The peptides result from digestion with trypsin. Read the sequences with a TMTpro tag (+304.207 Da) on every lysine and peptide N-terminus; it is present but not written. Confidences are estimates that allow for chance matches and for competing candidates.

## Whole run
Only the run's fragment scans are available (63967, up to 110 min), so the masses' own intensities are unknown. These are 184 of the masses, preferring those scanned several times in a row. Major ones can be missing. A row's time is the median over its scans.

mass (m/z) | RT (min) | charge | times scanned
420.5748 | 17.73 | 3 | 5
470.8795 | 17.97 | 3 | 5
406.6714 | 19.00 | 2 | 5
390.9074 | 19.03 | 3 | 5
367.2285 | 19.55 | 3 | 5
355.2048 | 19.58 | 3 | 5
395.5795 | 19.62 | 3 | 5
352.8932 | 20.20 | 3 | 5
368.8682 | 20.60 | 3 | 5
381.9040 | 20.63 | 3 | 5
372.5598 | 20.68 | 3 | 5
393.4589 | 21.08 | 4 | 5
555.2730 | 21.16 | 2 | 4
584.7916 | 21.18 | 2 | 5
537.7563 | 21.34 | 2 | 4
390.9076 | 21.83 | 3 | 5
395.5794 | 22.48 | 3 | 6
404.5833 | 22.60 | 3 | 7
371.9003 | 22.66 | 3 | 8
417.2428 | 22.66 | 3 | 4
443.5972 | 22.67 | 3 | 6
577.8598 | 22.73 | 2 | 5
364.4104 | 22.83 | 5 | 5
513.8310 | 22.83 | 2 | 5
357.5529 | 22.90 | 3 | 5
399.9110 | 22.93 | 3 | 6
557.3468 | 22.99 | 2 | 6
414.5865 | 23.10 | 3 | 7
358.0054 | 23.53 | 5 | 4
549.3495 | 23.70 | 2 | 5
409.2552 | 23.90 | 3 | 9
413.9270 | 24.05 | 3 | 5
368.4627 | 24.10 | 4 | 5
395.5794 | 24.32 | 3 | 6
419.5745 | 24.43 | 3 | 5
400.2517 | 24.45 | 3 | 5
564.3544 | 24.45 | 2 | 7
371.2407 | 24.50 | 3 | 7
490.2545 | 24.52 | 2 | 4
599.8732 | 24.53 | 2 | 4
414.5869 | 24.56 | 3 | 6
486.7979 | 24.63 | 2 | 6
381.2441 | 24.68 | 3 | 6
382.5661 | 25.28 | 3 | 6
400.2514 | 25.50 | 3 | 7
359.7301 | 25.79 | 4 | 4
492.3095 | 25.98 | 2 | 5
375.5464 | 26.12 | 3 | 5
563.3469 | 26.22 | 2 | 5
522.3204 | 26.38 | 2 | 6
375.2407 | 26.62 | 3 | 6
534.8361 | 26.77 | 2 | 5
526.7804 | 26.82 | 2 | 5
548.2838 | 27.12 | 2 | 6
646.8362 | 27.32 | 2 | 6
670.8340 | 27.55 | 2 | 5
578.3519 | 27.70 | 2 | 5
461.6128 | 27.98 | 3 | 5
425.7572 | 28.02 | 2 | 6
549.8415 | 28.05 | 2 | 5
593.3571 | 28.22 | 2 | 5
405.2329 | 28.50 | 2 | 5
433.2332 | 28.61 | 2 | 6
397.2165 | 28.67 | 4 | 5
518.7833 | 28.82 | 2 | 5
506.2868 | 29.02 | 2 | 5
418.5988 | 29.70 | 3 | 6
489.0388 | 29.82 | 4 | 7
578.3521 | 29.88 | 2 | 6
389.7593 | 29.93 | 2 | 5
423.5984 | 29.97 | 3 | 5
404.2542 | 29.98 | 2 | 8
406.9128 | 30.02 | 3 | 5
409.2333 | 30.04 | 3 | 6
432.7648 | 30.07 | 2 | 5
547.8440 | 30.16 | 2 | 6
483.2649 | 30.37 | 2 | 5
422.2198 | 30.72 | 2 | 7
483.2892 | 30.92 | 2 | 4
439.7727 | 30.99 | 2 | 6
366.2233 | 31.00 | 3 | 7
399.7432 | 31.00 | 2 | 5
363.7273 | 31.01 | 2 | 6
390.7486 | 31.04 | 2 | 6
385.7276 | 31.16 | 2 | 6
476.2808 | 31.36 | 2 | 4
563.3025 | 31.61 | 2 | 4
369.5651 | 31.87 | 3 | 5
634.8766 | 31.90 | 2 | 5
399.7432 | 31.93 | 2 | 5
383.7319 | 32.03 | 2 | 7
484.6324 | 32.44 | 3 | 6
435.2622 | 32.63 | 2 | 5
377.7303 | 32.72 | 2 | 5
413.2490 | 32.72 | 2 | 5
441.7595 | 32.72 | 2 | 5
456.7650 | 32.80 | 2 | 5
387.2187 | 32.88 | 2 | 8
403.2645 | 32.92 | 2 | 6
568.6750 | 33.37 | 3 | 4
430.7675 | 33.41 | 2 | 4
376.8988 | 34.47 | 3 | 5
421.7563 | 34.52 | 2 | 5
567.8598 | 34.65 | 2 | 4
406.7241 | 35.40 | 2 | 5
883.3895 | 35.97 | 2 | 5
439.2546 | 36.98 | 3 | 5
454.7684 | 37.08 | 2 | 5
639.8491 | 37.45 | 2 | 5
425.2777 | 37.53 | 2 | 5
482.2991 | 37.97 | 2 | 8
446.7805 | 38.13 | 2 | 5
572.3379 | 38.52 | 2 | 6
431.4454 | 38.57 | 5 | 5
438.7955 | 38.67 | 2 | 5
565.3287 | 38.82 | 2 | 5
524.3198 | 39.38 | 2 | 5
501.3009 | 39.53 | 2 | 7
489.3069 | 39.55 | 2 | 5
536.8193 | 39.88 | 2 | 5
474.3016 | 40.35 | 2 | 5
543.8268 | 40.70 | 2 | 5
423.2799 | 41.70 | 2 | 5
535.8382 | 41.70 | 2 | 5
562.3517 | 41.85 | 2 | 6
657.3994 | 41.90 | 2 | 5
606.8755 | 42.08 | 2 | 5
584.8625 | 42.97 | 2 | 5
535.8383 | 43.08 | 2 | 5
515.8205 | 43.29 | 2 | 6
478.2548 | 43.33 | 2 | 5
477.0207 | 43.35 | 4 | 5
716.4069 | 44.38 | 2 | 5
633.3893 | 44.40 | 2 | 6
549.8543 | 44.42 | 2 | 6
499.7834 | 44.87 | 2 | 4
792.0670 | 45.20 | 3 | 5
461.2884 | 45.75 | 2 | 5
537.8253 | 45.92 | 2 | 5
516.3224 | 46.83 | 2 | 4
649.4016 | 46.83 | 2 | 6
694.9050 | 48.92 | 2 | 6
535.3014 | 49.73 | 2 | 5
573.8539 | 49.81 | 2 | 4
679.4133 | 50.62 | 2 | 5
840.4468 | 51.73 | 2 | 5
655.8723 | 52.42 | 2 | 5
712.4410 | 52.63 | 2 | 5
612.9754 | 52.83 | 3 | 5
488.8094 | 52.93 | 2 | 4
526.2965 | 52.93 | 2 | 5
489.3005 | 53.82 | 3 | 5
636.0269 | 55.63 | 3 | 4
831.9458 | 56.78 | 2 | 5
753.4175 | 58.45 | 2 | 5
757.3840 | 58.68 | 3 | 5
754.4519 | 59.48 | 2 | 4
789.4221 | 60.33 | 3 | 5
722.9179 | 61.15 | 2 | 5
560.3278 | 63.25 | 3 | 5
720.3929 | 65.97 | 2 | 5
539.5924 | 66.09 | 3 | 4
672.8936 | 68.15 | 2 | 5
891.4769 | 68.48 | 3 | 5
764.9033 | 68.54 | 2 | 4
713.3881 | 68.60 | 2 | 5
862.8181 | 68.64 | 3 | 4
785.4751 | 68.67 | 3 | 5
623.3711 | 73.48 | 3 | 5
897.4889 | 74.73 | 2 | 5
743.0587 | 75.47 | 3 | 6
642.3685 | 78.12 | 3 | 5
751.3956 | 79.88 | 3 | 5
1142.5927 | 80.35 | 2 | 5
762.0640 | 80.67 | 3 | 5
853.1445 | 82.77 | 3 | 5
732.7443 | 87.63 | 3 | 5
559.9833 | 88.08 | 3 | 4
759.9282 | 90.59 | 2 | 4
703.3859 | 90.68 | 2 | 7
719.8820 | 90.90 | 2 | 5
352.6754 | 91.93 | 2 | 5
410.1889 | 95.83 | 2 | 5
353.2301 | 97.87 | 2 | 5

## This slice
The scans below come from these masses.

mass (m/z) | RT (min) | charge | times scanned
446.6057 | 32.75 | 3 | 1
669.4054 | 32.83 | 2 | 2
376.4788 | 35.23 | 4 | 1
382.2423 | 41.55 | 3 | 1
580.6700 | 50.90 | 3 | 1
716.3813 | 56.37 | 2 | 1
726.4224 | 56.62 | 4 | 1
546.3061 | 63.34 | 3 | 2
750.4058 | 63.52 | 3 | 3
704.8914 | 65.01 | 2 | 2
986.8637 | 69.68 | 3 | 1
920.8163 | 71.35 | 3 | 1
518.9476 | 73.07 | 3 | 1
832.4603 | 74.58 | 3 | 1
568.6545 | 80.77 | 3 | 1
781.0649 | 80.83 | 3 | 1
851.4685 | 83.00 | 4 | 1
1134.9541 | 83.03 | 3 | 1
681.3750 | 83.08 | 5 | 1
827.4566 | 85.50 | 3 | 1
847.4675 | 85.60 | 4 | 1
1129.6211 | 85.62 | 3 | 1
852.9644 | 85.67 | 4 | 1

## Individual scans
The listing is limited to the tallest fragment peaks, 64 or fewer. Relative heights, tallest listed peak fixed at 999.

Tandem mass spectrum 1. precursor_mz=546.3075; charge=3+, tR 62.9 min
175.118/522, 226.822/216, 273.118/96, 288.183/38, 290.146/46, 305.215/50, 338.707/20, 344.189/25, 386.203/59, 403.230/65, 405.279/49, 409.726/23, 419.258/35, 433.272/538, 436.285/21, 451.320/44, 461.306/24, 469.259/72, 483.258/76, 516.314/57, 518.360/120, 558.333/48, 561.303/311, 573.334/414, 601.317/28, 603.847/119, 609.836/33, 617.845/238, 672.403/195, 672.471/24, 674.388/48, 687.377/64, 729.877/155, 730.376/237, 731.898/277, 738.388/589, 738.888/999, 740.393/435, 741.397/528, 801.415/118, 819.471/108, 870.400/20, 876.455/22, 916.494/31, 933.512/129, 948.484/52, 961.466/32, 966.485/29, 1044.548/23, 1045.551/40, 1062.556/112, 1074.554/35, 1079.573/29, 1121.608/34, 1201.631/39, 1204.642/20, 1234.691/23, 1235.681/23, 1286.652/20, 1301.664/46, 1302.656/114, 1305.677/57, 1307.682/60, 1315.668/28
Best hit: NRENFVGLLDR
Conf.: 99%
Peaks accounted for:
175.118 → y1
273.118 → y2-NH3
288.183 → b2++
290.146 → y2
305.215 → tag ion
344.189 → b3-NH3++
386.203 → y3-NH3
403.230 → y3
409.726 → b4++
419.258 → b1
483.258 → b5++
516.314 → y4
558.333 → b2-NH3
561.303 → b7++
573.334 → y5
601.317 → y10-NH3++
609.836 → y10++
617.845 → b8++
672.403 → y6
674.388 → b9++
687.377 → b3-NH3
731.898 → b10++
801.415 → b4-NH3
819.471 → y7
916.494 → y8-NH3
933.512 → y8
948.484 → b5-NH3
1044.548 → y9-H2O
1062.556 → y9
1121.608 → b7
1201.631 → y10-NH3
1234.691 → b8

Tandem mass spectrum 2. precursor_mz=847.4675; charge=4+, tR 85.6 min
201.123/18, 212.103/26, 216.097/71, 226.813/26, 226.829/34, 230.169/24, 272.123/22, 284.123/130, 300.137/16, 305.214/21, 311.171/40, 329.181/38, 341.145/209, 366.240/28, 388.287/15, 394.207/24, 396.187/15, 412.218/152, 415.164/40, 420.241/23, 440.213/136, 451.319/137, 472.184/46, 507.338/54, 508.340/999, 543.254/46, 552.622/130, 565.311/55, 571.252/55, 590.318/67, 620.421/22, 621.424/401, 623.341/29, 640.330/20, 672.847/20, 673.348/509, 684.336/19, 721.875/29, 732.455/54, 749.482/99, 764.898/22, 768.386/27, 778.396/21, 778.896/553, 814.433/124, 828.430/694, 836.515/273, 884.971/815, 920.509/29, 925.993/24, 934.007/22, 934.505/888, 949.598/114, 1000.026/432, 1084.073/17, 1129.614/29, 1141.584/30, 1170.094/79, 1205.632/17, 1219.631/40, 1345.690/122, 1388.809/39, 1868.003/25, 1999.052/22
Best hit: DEVRPIDTDPNVLVMPADGVISQLGK
Conf.: 99%
Peaks accounted for:
201.123 → int(IS)
212.103 → int(PN)
216.097 → int(SQ)
272.123 → int(DGV)
284.123 → int(PAD)
300.137 → int(MPA)
305.214 → tag ion
311.171 → int(PNV)
329.181 → int(ISQ)
341.145 → int(PADG)
415.164 → int(MPAD)
420.241 → b1
440.213 → int(PADGV)
451.319 → y1
508.340 → y2
565.311 → b7++
621.424 → y3
673.348 → b9++
721.875 → b10++
732.455 → y4-NH3
749.482 → y4
778.896 → b11++
828.430 → b12++
836.515 → y5
884.971 → b13++
925.993 → b14-NH3++
934.505 → b14++
949.598 → y6
1000.026 → b15++
1084.073 → b17++
1129.614 → b7
1141.584 → b18++
1170.094 → b19++
1219.631 → b20++
1345.690 → b9
1388.809 → y11
1868.003 → b14
1999.052 → b15

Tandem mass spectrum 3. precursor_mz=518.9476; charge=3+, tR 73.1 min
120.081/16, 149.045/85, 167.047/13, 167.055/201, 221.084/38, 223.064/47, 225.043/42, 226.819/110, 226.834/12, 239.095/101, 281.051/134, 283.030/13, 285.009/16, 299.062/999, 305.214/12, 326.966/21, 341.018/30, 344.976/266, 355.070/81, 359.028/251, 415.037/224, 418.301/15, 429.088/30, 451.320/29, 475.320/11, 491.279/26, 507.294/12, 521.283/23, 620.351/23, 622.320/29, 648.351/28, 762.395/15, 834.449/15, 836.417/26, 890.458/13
Best hit: EGMVDVVQFAR
Conf.: 90%
Peaks accounted for:
120.081 → F immonium
305.214 → tag ion
491.279 → b2
521.283 → y4
620.351 → y5
622.320 → b3
834.449 → y7
836.417 → b5

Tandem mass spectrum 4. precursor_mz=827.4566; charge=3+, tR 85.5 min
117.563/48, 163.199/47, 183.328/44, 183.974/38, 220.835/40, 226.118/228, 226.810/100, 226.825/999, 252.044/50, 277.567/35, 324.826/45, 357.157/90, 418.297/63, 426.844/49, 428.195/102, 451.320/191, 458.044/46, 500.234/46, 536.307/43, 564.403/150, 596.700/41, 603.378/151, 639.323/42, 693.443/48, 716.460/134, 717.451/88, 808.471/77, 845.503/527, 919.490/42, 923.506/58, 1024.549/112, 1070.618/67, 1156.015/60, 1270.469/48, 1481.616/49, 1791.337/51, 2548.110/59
Best hit: INALEPQMAALTDDQ[Deamidated]LK
Conf.: 99%
Peaks accounted for:
357.157 → int(PQM)
418.297 → b1
428.195 → int(PQMA)
451.320 → y1
564.403 → y2
603.378 → b3
693.443 → y3
716.460 → b4
808.471 → y4
845.503 → b5
923.506 → y5
1024.549 → y6
1070.618 → b7

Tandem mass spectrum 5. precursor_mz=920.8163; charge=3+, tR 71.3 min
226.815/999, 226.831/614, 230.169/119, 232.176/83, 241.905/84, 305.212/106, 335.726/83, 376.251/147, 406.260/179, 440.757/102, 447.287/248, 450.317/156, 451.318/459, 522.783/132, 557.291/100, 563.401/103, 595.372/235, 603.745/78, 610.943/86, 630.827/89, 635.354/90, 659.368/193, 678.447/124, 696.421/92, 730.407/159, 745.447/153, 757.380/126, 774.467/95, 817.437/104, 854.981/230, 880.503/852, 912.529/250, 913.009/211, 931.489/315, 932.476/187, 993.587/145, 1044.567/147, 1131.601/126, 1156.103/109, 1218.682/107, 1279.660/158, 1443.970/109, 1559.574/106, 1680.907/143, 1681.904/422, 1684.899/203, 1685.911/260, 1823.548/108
Best hit: AAPDASNISFM[Oxidation]EVNLPSTGSK
Conf.: 99%
Peaks accounted for:
305.212 → tag ion
376.251 → b1
440.757 → y6++
447.287 → b2
451.318 → y1
595.372 → y3
659.368 → b4
696.421 → y4
730.407 → b5
817.437 → b6
880.503 → y6
931.489 → b7
993.587 → y7
1044.567 → b8
1131.601 → b9

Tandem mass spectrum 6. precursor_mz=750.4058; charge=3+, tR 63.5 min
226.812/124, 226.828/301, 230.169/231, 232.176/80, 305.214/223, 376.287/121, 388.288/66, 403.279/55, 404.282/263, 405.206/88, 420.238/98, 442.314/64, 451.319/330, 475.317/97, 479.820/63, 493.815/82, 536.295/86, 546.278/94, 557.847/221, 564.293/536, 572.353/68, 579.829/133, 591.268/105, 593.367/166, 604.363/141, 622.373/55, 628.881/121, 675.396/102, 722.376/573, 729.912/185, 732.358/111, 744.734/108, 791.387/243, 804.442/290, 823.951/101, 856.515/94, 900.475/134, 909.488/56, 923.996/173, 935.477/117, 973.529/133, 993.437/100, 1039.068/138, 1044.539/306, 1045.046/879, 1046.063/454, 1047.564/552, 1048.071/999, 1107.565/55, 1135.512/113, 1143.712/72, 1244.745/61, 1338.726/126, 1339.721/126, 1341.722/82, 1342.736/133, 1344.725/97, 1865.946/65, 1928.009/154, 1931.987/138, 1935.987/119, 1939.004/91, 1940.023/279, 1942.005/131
Best hit: LRELGIQAASDTVGETER
Conf.: 90%
Peaks accounted for:
305.214 → tag ion
405.206 → y3
493.815 → b6++
557.847 → b7++
591.268 → y5
593.367 → b8++
628.881 → b9++
729.912 → b11++
744.734 → p-NH3+++
791.387 → y7
856.515 → b5-NH3
973.529 → b16++
993.437 → y9
1135.512 → y11
1928.009 → b16-H2O

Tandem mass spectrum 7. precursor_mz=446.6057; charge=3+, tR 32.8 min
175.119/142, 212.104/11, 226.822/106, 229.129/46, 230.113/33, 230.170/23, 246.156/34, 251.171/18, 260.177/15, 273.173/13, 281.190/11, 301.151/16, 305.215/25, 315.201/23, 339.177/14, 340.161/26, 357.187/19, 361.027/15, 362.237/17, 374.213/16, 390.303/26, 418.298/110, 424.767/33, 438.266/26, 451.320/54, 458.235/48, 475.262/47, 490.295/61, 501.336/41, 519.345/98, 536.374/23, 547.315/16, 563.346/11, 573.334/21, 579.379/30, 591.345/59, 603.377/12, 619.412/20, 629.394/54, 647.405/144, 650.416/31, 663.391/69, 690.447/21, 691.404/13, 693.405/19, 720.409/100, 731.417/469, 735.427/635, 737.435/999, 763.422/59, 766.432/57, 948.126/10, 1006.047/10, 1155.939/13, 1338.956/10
Best hit: GQTPAQK
Conf.: 90%
Peaks accounted for:
305.215 → tag ion
362.237 → b1
451.320 → y1
490.295 → b2
563.346 → a3
573.334 → b3-H2O
579.379 → y2
591.345 → b3
650.416 → y3

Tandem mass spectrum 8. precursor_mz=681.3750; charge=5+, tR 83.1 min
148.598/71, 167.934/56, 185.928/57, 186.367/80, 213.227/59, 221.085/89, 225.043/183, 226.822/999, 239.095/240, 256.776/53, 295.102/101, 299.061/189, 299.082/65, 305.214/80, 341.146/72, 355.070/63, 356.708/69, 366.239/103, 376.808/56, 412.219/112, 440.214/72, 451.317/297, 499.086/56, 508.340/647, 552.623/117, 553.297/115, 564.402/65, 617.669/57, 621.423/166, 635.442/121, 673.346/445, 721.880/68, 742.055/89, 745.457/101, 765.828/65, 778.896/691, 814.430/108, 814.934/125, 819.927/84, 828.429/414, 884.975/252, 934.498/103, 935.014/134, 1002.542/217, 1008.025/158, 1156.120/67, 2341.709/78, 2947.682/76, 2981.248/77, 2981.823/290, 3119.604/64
Relative to scan 2, the neutral mass is about 16.00 Da heavier. The peaks in common include scan 2's b10++, b11++, b12++, b13++, b14++, y1, y2 and y3. Moved by the same mass, divided by the ion's charge: that scan's b15++ to 1008.025.
Best hit: DEVRPIDTDPNVLVM[Oxidation]PADGVISQLGK
Conf.: 90%
Peaks accounted for:
305.214 → tag ion
341.146 → int(PADG)
440.214 → int(PADGV)
451.317 → y1
508.340 → y2
553.297 → int(PADGVI)
621.423 → y3
673.346 → b9++
721.880 → b10++
778.896 → b11++
819.927 → b12-NH3++
828.429 → b12++
884.975 → b13++
934.498 → b14++
1008.025 → b15++

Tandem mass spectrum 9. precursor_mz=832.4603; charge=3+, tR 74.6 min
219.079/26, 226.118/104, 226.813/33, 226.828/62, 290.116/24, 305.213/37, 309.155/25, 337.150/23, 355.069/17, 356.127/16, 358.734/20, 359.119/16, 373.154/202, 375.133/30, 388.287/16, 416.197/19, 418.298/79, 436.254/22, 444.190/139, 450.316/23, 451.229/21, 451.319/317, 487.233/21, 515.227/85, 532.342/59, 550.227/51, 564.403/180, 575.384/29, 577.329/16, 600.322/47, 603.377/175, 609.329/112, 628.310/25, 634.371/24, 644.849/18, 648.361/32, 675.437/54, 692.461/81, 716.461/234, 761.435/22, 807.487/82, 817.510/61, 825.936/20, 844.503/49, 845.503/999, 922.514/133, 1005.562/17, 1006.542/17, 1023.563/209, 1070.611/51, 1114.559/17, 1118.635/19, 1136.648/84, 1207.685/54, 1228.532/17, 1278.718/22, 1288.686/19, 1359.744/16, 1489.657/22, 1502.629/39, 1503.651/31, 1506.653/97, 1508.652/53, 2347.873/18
Compared with scan 4, the neutral mass is about 15.01 Da heavier. The peaks in common include scan 4's b1, b3, b4, b5, b7, y1 and y2.
Best hit: INALEPQM[Oxidation]AALTDDQLK
Conf.: 99%
Peaks accounted for:
219.079 → int(M[Oxidation]A)
226.118 → int(PQ)
290.116 → int(M[Oxidation]AA)
305.213 → tag ion
359.119 → int(DDQ)
373.154 → int(PQM[Oxidation])
418.298 → b1
444.190 → int(PQM[Oxidation]A)
451.319 → y1
515.227 → int(PQM[Oxidation]AA)
532.342 → b2
564.403 → y2
575.384 → a3
603.377 → b3
628.310 → int(PQM[Oxidation]AAL)
675.437 → y3-NH3
692.461 → y3
716.461 → b4
807.487 → y4
817.510 → a5
825.936 → y12++
845.503 → b5
922.514 → y5
1006.542 → y6-NH3
1023.563 → y6
1070.611 → b7
1118.635 → y7-H2O
1136.648 → y7
1207.685 → y8
1278.718 → y9
1288.686 → b9

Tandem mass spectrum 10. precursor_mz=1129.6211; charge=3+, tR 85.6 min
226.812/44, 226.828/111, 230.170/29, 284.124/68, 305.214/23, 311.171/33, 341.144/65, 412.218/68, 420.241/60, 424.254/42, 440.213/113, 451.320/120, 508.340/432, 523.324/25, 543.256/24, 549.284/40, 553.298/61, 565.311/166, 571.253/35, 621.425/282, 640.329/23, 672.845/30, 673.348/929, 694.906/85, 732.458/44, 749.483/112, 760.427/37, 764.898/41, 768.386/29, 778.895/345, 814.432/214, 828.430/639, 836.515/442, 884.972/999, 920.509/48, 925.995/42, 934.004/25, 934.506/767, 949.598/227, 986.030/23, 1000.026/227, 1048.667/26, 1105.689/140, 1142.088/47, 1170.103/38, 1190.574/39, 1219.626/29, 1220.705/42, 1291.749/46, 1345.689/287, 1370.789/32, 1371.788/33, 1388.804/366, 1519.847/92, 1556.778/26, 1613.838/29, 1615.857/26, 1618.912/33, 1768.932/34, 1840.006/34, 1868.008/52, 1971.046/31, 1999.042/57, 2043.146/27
The same neutral mass as scan 2, in a different charge state and at about the same time. Recurring here: scan 2's b20++, y1, y2, y3, y4, y5, y6 and y11.
Best hit: DEVRPIDTDPNVLVMPADGVISQLGK
Conf.: 99%
Peaks accounted for:
284.124 → int(PAD)
305.214 → tag ion
311.171 → int(PNV)
341.144 → int(PADG)
420.241 → b1
424.254 → int(PNVL)
440.213 → int(PADGV)
451.320 → y1
508.340 → y2
523.324 → int(PNVLV)
549.284 → b2
553.298 → int(PADGVI)
565.311 → b7++
621.425 → y3
673.348 → b9++
694.906 → y11++
732.458 → y4-NH3
749.483 → y4
760.427 → y12++
778.895 → b11++
828.430 → b12++
836.515 → y5
884.972 → b13++
925.995 → b14-NH3++
934.506 → b14++
949.598 → y6
1000.026 → b15++
1048.667 → y7
1105.689 → y8
1170.103 → b19++
1219.626 → b20++
1220.705 → y9
1291.749 → y10
1345.689 → b9
1370.789 → y11-H2O
1371.788 → y11-NH3
1388.804 → y11
1519.847 → y12
1556.778 → b11
1618.912 → y13
1768.932 → b13
1840.006 → a14
1868.008 → b14
1971.046 → a15
1999.042 → b15

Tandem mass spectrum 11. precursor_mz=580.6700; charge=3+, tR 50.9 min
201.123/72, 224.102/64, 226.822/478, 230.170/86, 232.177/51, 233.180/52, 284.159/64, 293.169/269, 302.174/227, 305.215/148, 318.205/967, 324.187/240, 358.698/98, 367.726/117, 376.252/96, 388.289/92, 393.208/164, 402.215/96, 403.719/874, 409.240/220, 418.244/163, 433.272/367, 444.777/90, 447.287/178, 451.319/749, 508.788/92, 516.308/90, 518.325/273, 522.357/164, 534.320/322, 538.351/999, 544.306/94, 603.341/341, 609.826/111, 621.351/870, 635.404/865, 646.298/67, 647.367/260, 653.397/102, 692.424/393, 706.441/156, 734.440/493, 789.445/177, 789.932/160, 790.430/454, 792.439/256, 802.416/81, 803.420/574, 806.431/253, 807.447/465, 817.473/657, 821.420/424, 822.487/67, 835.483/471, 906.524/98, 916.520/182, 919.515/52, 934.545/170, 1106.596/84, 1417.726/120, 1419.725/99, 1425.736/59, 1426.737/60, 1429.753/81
Best hit: TREDIPAMAK
Conf.: 90%
Peaks accounted for:
305.215 → tag ion
403.719 → b4++
451.319 → y1
508.788 → b6++
522.357 → y2
544.306 → b7++
609.826 → b8++
653.397 → y3
806.431 → b4
919.515 → b5

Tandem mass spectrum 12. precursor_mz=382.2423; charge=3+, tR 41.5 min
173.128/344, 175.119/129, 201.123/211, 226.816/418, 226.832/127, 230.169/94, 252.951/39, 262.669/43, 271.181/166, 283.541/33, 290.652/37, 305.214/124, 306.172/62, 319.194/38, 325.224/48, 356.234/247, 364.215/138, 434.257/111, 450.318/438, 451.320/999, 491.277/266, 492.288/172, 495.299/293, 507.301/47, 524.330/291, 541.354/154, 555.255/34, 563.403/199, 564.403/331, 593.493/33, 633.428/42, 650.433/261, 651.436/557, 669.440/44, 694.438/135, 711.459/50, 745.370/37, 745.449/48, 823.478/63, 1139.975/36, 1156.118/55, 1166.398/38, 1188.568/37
Best hit: EGLPLRR
Conf.: 55%
Peaks accounted for:
175.119 → y1
262.669 → y4-NH3++
271.181 → y4++
305.214 → tag ion
356.234 → y6++
434.257 → b1
491.277 → b2
524.330 → y4-NH3
541.354 → y4
694.438 → y6-NH3
711.459 → y6

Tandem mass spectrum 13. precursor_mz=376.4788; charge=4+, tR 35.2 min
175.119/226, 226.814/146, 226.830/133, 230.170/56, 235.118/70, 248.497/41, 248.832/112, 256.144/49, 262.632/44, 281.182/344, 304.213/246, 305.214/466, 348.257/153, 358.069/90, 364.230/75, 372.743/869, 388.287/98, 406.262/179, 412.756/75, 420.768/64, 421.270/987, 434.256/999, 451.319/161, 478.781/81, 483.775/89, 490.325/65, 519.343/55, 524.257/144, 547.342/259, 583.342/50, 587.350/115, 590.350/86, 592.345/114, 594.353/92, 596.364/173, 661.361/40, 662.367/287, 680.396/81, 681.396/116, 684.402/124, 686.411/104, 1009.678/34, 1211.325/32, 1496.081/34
Best hit: ELDPHKR
Conf.: 99%
Peaks accounted for:
175.119 → y1
235.118 → int(PH)
248.832 → y3+++
281.182 → y4+++
304.213 → y2++
305.214 → tag ion
364.230 → y3-NH3++
372.743 → y3++
406.262 → a1
412.756 → y4-NH3++
421.270 → y4++
434.256 → b1
478.781 → y5++
519.343 → a2
547.342 → b2
662.367 → b3

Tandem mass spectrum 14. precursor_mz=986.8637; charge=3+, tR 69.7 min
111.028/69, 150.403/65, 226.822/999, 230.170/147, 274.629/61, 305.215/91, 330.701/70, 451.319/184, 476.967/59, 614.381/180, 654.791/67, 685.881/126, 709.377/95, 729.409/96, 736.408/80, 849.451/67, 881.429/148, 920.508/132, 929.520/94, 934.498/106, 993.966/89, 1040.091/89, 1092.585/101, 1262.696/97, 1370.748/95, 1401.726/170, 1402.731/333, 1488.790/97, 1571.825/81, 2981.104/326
Best hit: unidentified

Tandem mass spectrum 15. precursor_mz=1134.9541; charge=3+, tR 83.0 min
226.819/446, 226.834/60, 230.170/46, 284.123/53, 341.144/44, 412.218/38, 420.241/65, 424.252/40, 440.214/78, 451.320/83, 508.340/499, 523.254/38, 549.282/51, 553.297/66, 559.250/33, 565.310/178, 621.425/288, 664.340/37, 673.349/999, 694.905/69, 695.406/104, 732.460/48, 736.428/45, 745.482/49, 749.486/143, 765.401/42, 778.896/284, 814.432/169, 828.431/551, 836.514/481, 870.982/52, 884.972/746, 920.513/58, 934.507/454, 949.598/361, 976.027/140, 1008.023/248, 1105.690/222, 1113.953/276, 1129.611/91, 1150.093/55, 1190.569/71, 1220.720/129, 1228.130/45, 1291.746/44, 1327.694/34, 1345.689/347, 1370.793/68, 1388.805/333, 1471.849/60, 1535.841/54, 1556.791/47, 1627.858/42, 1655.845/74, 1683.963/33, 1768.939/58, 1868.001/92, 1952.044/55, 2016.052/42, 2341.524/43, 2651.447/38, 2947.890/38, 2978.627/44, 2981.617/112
The same neutral mass as scan 8, in a different charge state and at about the same time. The peaks in common include that scan's b11++, b12++, b13++, b14++, b15++, y1, y2 and y3.
Best hit: DEVRPIDTDPNVLVM[Oxidation]PADGVISQLGK
Conf.: 99%
Peaks accounted for:
284.123 → int(PAD)
341.144 → int(PADG)
420.241 → b1
424.252 → int(PNVL)
440.214 → int(PADGV)
451.320 → y1
508.340 → y2
549.282 → b2
553.297 → int(PADGVI)
565.310 → b7++
621.425 → y3
664.340 → b9-H2O++
673.349 → b9++
694.905 → y11++
695.406 → y11++ isotope
732.460 → y4-NH3
749.486 → y4
778.896 → b11++
828.431 → b12++
836.514 → y5
884.972 → b13++
934.507 → b14++
949.598 → y6
1008.023 → b15++
1105.690 → y8
1129.611 → b7
1220.720 → y9
1291.746 → y10
1327.694 → b22++
1345.689 → b9
1370.793 → y11-H2O
1388.805 → y11
1471.849 → y12-CH4SO
1535.841 → y12
1556.791 → b11
1627.858 → a12
1655.845 → b12
1768.939 → b13
1868.001 → b14

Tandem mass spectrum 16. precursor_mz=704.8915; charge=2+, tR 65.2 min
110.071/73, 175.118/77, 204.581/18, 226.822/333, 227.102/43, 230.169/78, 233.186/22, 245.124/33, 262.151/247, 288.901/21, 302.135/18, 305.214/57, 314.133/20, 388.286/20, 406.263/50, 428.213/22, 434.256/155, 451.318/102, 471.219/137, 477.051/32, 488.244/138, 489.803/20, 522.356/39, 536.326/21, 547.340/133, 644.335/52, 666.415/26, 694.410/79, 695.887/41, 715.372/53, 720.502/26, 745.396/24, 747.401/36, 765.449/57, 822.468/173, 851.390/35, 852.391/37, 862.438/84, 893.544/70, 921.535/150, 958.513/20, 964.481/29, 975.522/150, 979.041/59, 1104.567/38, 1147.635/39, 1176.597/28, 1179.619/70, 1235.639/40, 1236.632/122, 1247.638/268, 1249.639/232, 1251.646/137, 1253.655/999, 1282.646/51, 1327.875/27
Best hit: ELFAGVPESR
Conf.: 99%
Peaks accounted for:
175.118 → y1
245.124 → y2-NH3
262.151 → y2
305.214 → tag ion
314.133 → int(PES)
406.263 → a1
434.256 → b1
471.219 → y4-NH3
488.244 → y4
547.340 → b2
644.335 → y6
666.415 → a3
694.410 → b3
695.887 → p-H2O++
715.372 → y7
765.449 → b4
822.468 → b5
862.438 → y8
893.544 → a6
921.535 → b6
975.522 → y9
1147.635 → b8

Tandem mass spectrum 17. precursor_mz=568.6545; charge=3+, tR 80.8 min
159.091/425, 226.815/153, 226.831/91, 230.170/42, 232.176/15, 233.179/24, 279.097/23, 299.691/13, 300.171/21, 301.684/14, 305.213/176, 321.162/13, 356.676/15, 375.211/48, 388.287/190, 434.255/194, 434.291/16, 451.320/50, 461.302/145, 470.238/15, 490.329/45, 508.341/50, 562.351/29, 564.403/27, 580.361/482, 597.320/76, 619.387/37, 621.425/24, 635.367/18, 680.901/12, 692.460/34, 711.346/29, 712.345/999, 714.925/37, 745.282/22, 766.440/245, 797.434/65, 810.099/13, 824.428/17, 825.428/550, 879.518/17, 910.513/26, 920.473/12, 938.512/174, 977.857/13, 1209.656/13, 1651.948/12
Best hit: EYDLLWKE
Conf.: 99%
Peaks accounted for:
159.091 → W immonium
279.097 → int(YD)
300.171 → int(LW)
305.213 → tag ion
375.211 → y3-NH3++
434.255 → b1
562.351 → y2-H2O
580.361 → y2
597.320 → b2
619.387 → int(WK)
712.345 → b3
766.440 → y3
797.434 → a4
825.428 → b4
879.518 → y4
910.513 → a5
938.512 → b5

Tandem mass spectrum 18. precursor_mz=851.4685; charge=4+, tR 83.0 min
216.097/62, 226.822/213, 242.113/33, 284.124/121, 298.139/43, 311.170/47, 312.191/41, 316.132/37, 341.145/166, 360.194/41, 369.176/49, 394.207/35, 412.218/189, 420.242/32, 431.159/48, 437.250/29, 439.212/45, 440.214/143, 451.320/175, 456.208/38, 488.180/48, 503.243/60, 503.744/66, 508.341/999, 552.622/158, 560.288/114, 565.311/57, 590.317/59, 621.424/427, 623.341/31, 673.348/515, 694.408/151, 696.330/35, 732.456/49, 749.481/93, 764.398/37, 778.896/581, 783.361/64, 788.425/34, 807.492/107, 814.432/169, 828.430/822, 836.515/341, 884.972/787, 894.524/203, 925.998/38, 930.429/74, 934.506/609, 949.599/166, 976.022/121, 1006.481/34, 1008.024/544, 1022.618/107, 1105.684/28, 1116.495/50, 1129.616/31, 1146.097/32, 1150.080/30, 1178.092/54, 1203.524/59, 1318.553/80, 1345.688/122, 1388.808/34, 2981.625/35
The same neutral mass as scan 15, in a different charge state and at about the same time. The peaks in common include that scan's y1, y2, y3, y4, y5, y6, y8 and y11.
Best hit: DEVRPIDTDPNVLVM[Oxidation]PADGVISQLGK
Conf.: 99%
Peaks accounted for:
216.097 → int(SQ)
284.124 → int(PAD)
311.170 → int(PNV)
316.132 → int(M[Oxidation]PA)
341.145 → int(PADG)
360.194 → int(LVM[Oxidation])
420.242 → b1
431.159 → int(M[Oxidation]PAD)
440.214 → int(PADGV)
451.320 → y1
508.341 → y2
565.311 → b7++
621.424 → y3
673.348 → b9++
732.456 → y4-NH3
749.481 → y4
778.896 → b11++
828.430 → b12++
836.515 → y5
884.972 → b13++
925.998 → b14-NH3++
934.506 → b14++
949.599 → y6
1008.024 → b15++
1105.684 → y8
1129.616 → b7
1178.092 → b19++
1345.688 → b9
1388.808 → y11
Likely also present: FLEISPGSVDSGEFSSGDYVR, 3+, precursor 851.42. Ions: y3 437.250, b3 694.408, y6 696.330, y7 783.361, b4 807.492, b5 894.524, y8 930.429, y10 1116.495, y11 1203.524, y12 1318.553

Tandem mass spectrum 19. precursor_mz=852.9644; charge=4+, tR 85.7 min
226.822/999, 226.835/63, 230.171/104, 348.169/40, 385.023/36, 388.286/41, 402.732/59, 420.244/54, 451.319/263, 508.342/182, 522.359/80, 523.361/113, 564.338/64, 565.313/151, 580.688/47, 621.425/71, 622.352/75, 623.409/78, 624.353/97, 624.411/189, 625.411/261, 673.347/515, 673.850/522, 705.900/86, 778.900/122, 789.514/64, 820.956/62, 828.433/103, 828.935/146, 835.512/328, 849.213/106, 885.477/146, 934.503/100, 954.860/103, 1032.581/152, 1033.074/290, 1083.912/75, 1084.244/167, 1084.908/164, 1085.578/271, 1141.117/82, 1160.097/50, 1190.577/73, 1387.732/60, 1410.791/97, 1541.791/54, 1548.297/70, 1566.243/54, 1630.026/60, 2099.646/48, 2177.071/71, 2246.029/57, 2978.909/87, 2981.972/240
Best hit: DEVRPIDTDPNVLVMPADGVISQLGK with a sodium ion in place of a proton (+21.982 Da); the site is not settled
Conf.: 40%
Peaks accounted for:
402.732 → b4++
420.244 → b1
451.319 → y1
508.342 → y2
565.313 → b7++
621.425 → y3
673.347 → b9++
673.850 → b9++ isotope
705.900 → y11++
778.900 → b11++
820.956 → y13++
828.433 → b12++
828.935 → b12++ isotope
934.503 → b14++
1032.581 → y17++
1033.074 → y17++ isotope
1410.791 → y11

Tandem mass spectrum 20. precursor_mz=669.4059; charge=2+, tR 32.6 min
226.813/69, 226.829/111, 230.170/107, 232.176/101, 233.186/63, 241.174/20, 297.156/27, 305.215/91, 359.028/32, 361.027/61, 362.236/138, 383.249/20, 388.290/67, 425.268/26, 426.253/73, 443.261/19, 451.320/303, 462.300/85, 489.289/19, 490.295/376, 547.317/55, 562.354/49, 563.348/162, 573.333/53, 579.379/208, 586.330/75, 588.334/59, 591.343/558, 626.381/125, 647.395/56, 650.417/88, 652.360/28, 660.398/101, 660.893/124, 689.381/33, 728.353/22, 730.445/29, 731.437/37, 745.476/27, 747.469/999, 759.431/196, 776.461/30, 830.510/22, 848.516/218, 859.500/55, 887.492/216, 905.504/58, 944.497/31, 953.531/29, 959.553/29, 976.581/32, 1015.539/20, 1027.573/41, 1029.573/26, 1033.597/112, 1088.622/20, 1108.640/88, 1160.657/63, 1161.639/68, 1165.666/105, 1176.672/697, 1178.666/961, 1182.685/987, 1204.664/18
Same neutral mass as scan 7, in a different charge state and at about the same time. Recurring here: scan 7's b1, b2, b3, y1, y2 and y3.
Best hit: GQTPAQK
Conf.: 99%
Peaks accounted for:
297.156 → int(PAQ)
305.215 → tag ion
362.236 → b1
451.320 → y1
462.300 → a2
490.295 → b2
562.354 → y2-NH3
563.348 → a3
573.333 → b3-H2O
579.379 → y2
591.343 → b3
650.417 → y3
660.398 → p-H2O++
660.893 → p-NH3++
730.445 → y4-NH3
731.437 → a5
747.469 → y4
759.431 → b5
830.510 → y5-H2O
848.516 → y5
859.500 → a6
887.492 → b6
959.553 → y6-NH3
976.581 → y6

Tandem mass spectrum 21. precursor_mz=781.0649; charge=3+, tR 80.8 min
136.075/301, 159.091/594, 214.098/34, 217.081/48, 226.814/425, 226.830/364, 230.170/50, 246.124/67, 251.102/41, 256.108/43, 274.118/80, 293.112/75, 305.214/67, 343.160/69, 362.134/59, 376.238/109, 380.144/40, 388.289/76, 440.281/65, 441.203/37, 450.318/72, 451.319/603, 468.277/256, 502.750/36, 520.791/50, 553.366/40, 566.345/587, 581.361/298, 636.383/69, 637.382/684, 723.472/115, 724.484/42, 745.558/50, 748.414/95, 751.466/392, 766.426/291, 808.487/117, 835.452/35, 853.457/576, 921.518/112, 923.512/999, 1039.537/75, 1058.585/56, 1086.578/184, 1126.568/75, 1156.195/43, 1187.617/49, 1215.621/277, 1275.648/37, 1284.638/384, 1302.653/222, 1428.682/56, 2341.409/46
Best hit: YLGIGDYESWSEADK
Conf.: 99%
Peaks accounted for:
136.075 → Y immonium
159.091 → W immonium
217.081 → int(ES)
246.124 → int(SW-CO)
256.108 → int(SW-H2O)
274.118 → int(SW)
293.112 → int(YE)
305.214 → tag ion
343.160 → int(GIGD)
362.134 → int(YES-H2O)
380.144 → int(YES)
440.281 → a1
451.319 → y1
468.277 → b1
553.366 → a2
566.345 → y2
581.361 → b2
637.382 → y3
723.472 → a4
748.414 → y4-H2O
751.466 → b4
766.426 → y4
808.487 → b5
835.452 → y5-H2O
853.457 → y5
923.512 → b6
1039.537 → y6
1058.585 → a7
1086.578 → b7
1126.568 → y7
1187.617 → a8
1215.621 → b8
1284.638 → b9-H2O
1302.653 → b9

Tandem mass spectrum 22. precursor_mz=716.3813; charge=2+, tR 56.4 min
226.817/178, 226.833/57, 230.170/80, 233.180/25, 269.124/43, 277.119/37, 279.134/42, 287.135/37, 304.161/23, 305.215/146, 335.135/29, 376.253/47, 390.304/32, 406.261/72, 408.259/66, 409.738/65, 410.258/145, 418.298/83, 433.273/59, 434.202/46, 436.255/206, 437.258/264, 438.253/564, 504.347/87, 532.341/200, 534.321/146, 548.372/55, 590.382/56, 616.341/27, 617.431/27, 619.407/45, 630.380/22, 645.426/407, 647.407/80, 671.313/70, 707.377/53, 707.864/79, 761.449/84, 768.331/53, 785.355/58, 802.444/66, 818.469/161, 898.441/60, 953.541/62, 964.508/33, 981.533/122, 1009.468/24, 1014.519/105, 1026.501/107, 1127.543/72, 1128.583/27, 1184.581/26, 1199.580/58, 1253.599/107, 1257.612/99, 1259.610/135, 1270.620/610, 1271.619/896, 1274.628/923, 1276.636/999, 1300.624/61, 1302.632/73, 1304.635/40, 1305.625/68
Best hit: TQINGYFER
Conf.: 99%
Peaks accounted for:
287.135 → y2-NH3
304.161 → y2
305.215 → tag ion
406.261 → b1
434.202 → y3-NH3
534.321 → b2
619.407 → a3
630.380 → b3-NH3
647.407 → b3
671.313 → y5
707.377 → p-H2O++
707.864 → p-NH3++
761.449 → b4
768.331 → y6-NH3
785.355 → y6
818.469 → b5
898.441 → y7
953.541 → a6
964.508 → b6-NH3
981.533 → b6
1009.468 → y8-NH3
1026.501 → y8

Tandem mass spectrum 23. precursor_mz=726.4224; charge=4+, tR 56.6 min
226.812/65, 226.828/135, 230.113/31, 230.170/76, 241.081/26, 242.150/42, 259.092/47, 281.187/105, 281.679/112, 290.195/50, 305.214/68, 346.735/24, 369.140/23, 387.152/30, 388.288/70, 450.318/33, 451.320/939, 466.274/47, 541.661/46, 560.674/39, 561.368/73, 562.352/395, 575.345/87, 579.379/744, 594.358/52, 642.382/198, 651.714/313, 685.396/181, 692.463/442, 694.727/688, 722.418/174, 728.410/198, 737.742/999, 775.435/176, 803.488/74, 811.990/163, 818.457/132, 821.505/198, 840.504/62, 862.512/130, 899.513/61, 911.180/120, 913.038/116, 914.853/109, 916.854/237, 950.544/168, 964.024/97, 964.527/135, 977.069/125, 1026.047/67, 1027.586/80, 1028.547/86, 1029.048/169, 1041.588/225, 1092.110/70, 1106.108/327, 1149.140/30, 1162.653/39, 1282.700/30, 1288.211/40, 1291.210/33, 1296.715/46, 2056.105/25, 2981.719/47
Best hit: SGTRKEELLTTQEELQK
Conf.: 99%
Peaks accounted for:
230.113 → int(TQ)
241.081 → int(EE-H2O)
242.150 → int(LQ)
259.092 → int(EE)
281.679 → y2-NH3++
290.195 → y2++
305.214 → tag ion
346.735 → y3++
369.140 → int(QEE-H2O)
387.152 → int(QEE)
451.320 → y1
466.274 → b7+++
541.661 → b9+++
561.368 → y2-H2O
562.352 → y2-NH3
575.345 → b10+++
579.379 → y2
651.714 → b12+++
692.463 → y3
694.727 → b13+++
737.742 → b14+++
775.435 → b15+++
803.488 → y4-H2O
811.990 → b9++
818.457 → y11++
821.505 → y4
862.512 → b10++
913.038 → b11++
950.544 → y5
977.069 → b12++
1041.588 → b13++
1106.108 → b14++
1162.653 → b15++

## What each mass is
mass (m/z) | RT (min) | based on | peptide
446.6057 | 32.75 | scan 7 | GQTPAQK
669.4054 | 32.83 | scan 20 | GQTPAQK
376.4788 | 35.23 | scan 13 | ELDPHKR
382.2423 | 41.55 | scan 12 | EGLPLRR (uncertain)
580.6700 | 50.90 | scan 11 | TREDIPAMAK
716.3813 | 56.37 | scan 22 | TQINGYFER
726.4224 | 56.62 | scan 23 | SGTRKEELLTTQEELQK
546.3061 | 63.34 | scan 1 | NRENFVGLLDR
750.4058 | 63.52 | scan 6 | LRELGIQAASDTVGETER
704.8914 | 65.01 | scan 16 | ELFAGVPESR
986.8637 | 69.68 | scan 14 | unknown
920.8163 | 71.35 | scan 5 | AAPDASNISFM[Oxidation]EVNLPSTGSK
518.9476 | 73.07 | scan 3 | EGMVDVVQFAR
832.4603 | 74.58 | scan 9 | INALEPQM[Oxidation]AALTDDQLK
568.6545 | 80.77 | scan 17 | EYDLLWKE
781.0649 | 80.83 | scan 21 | YLGIGDYESWSEADK
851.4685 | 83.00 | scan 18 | DEVRPIDTDPNVLVM[Oxidation]PADGVISQLGK
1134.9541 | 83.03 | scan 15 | DEVRPIDTDPNVLVM[Oxidation]PADGVISQLGK
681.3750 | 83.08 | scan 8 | DEVRPIDTDPNVLVM[Oxidation]PADGVISQLGK
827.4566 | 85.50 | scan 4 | INALEPQMAALTDDQ[Deamidated]LK
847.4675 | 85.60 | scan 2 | DEVRPIDTDPNVLVMPADGVISQLGK
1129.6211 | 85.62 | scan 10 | DEVRPIDTDPNVLVMPADGVISQLGK
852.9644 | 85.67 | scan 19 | DEVRPIDTDPNVLVMPADGVISQLGK with a sodium ion in place of a proton (+21.982 Da); the site is not settled (only a guess)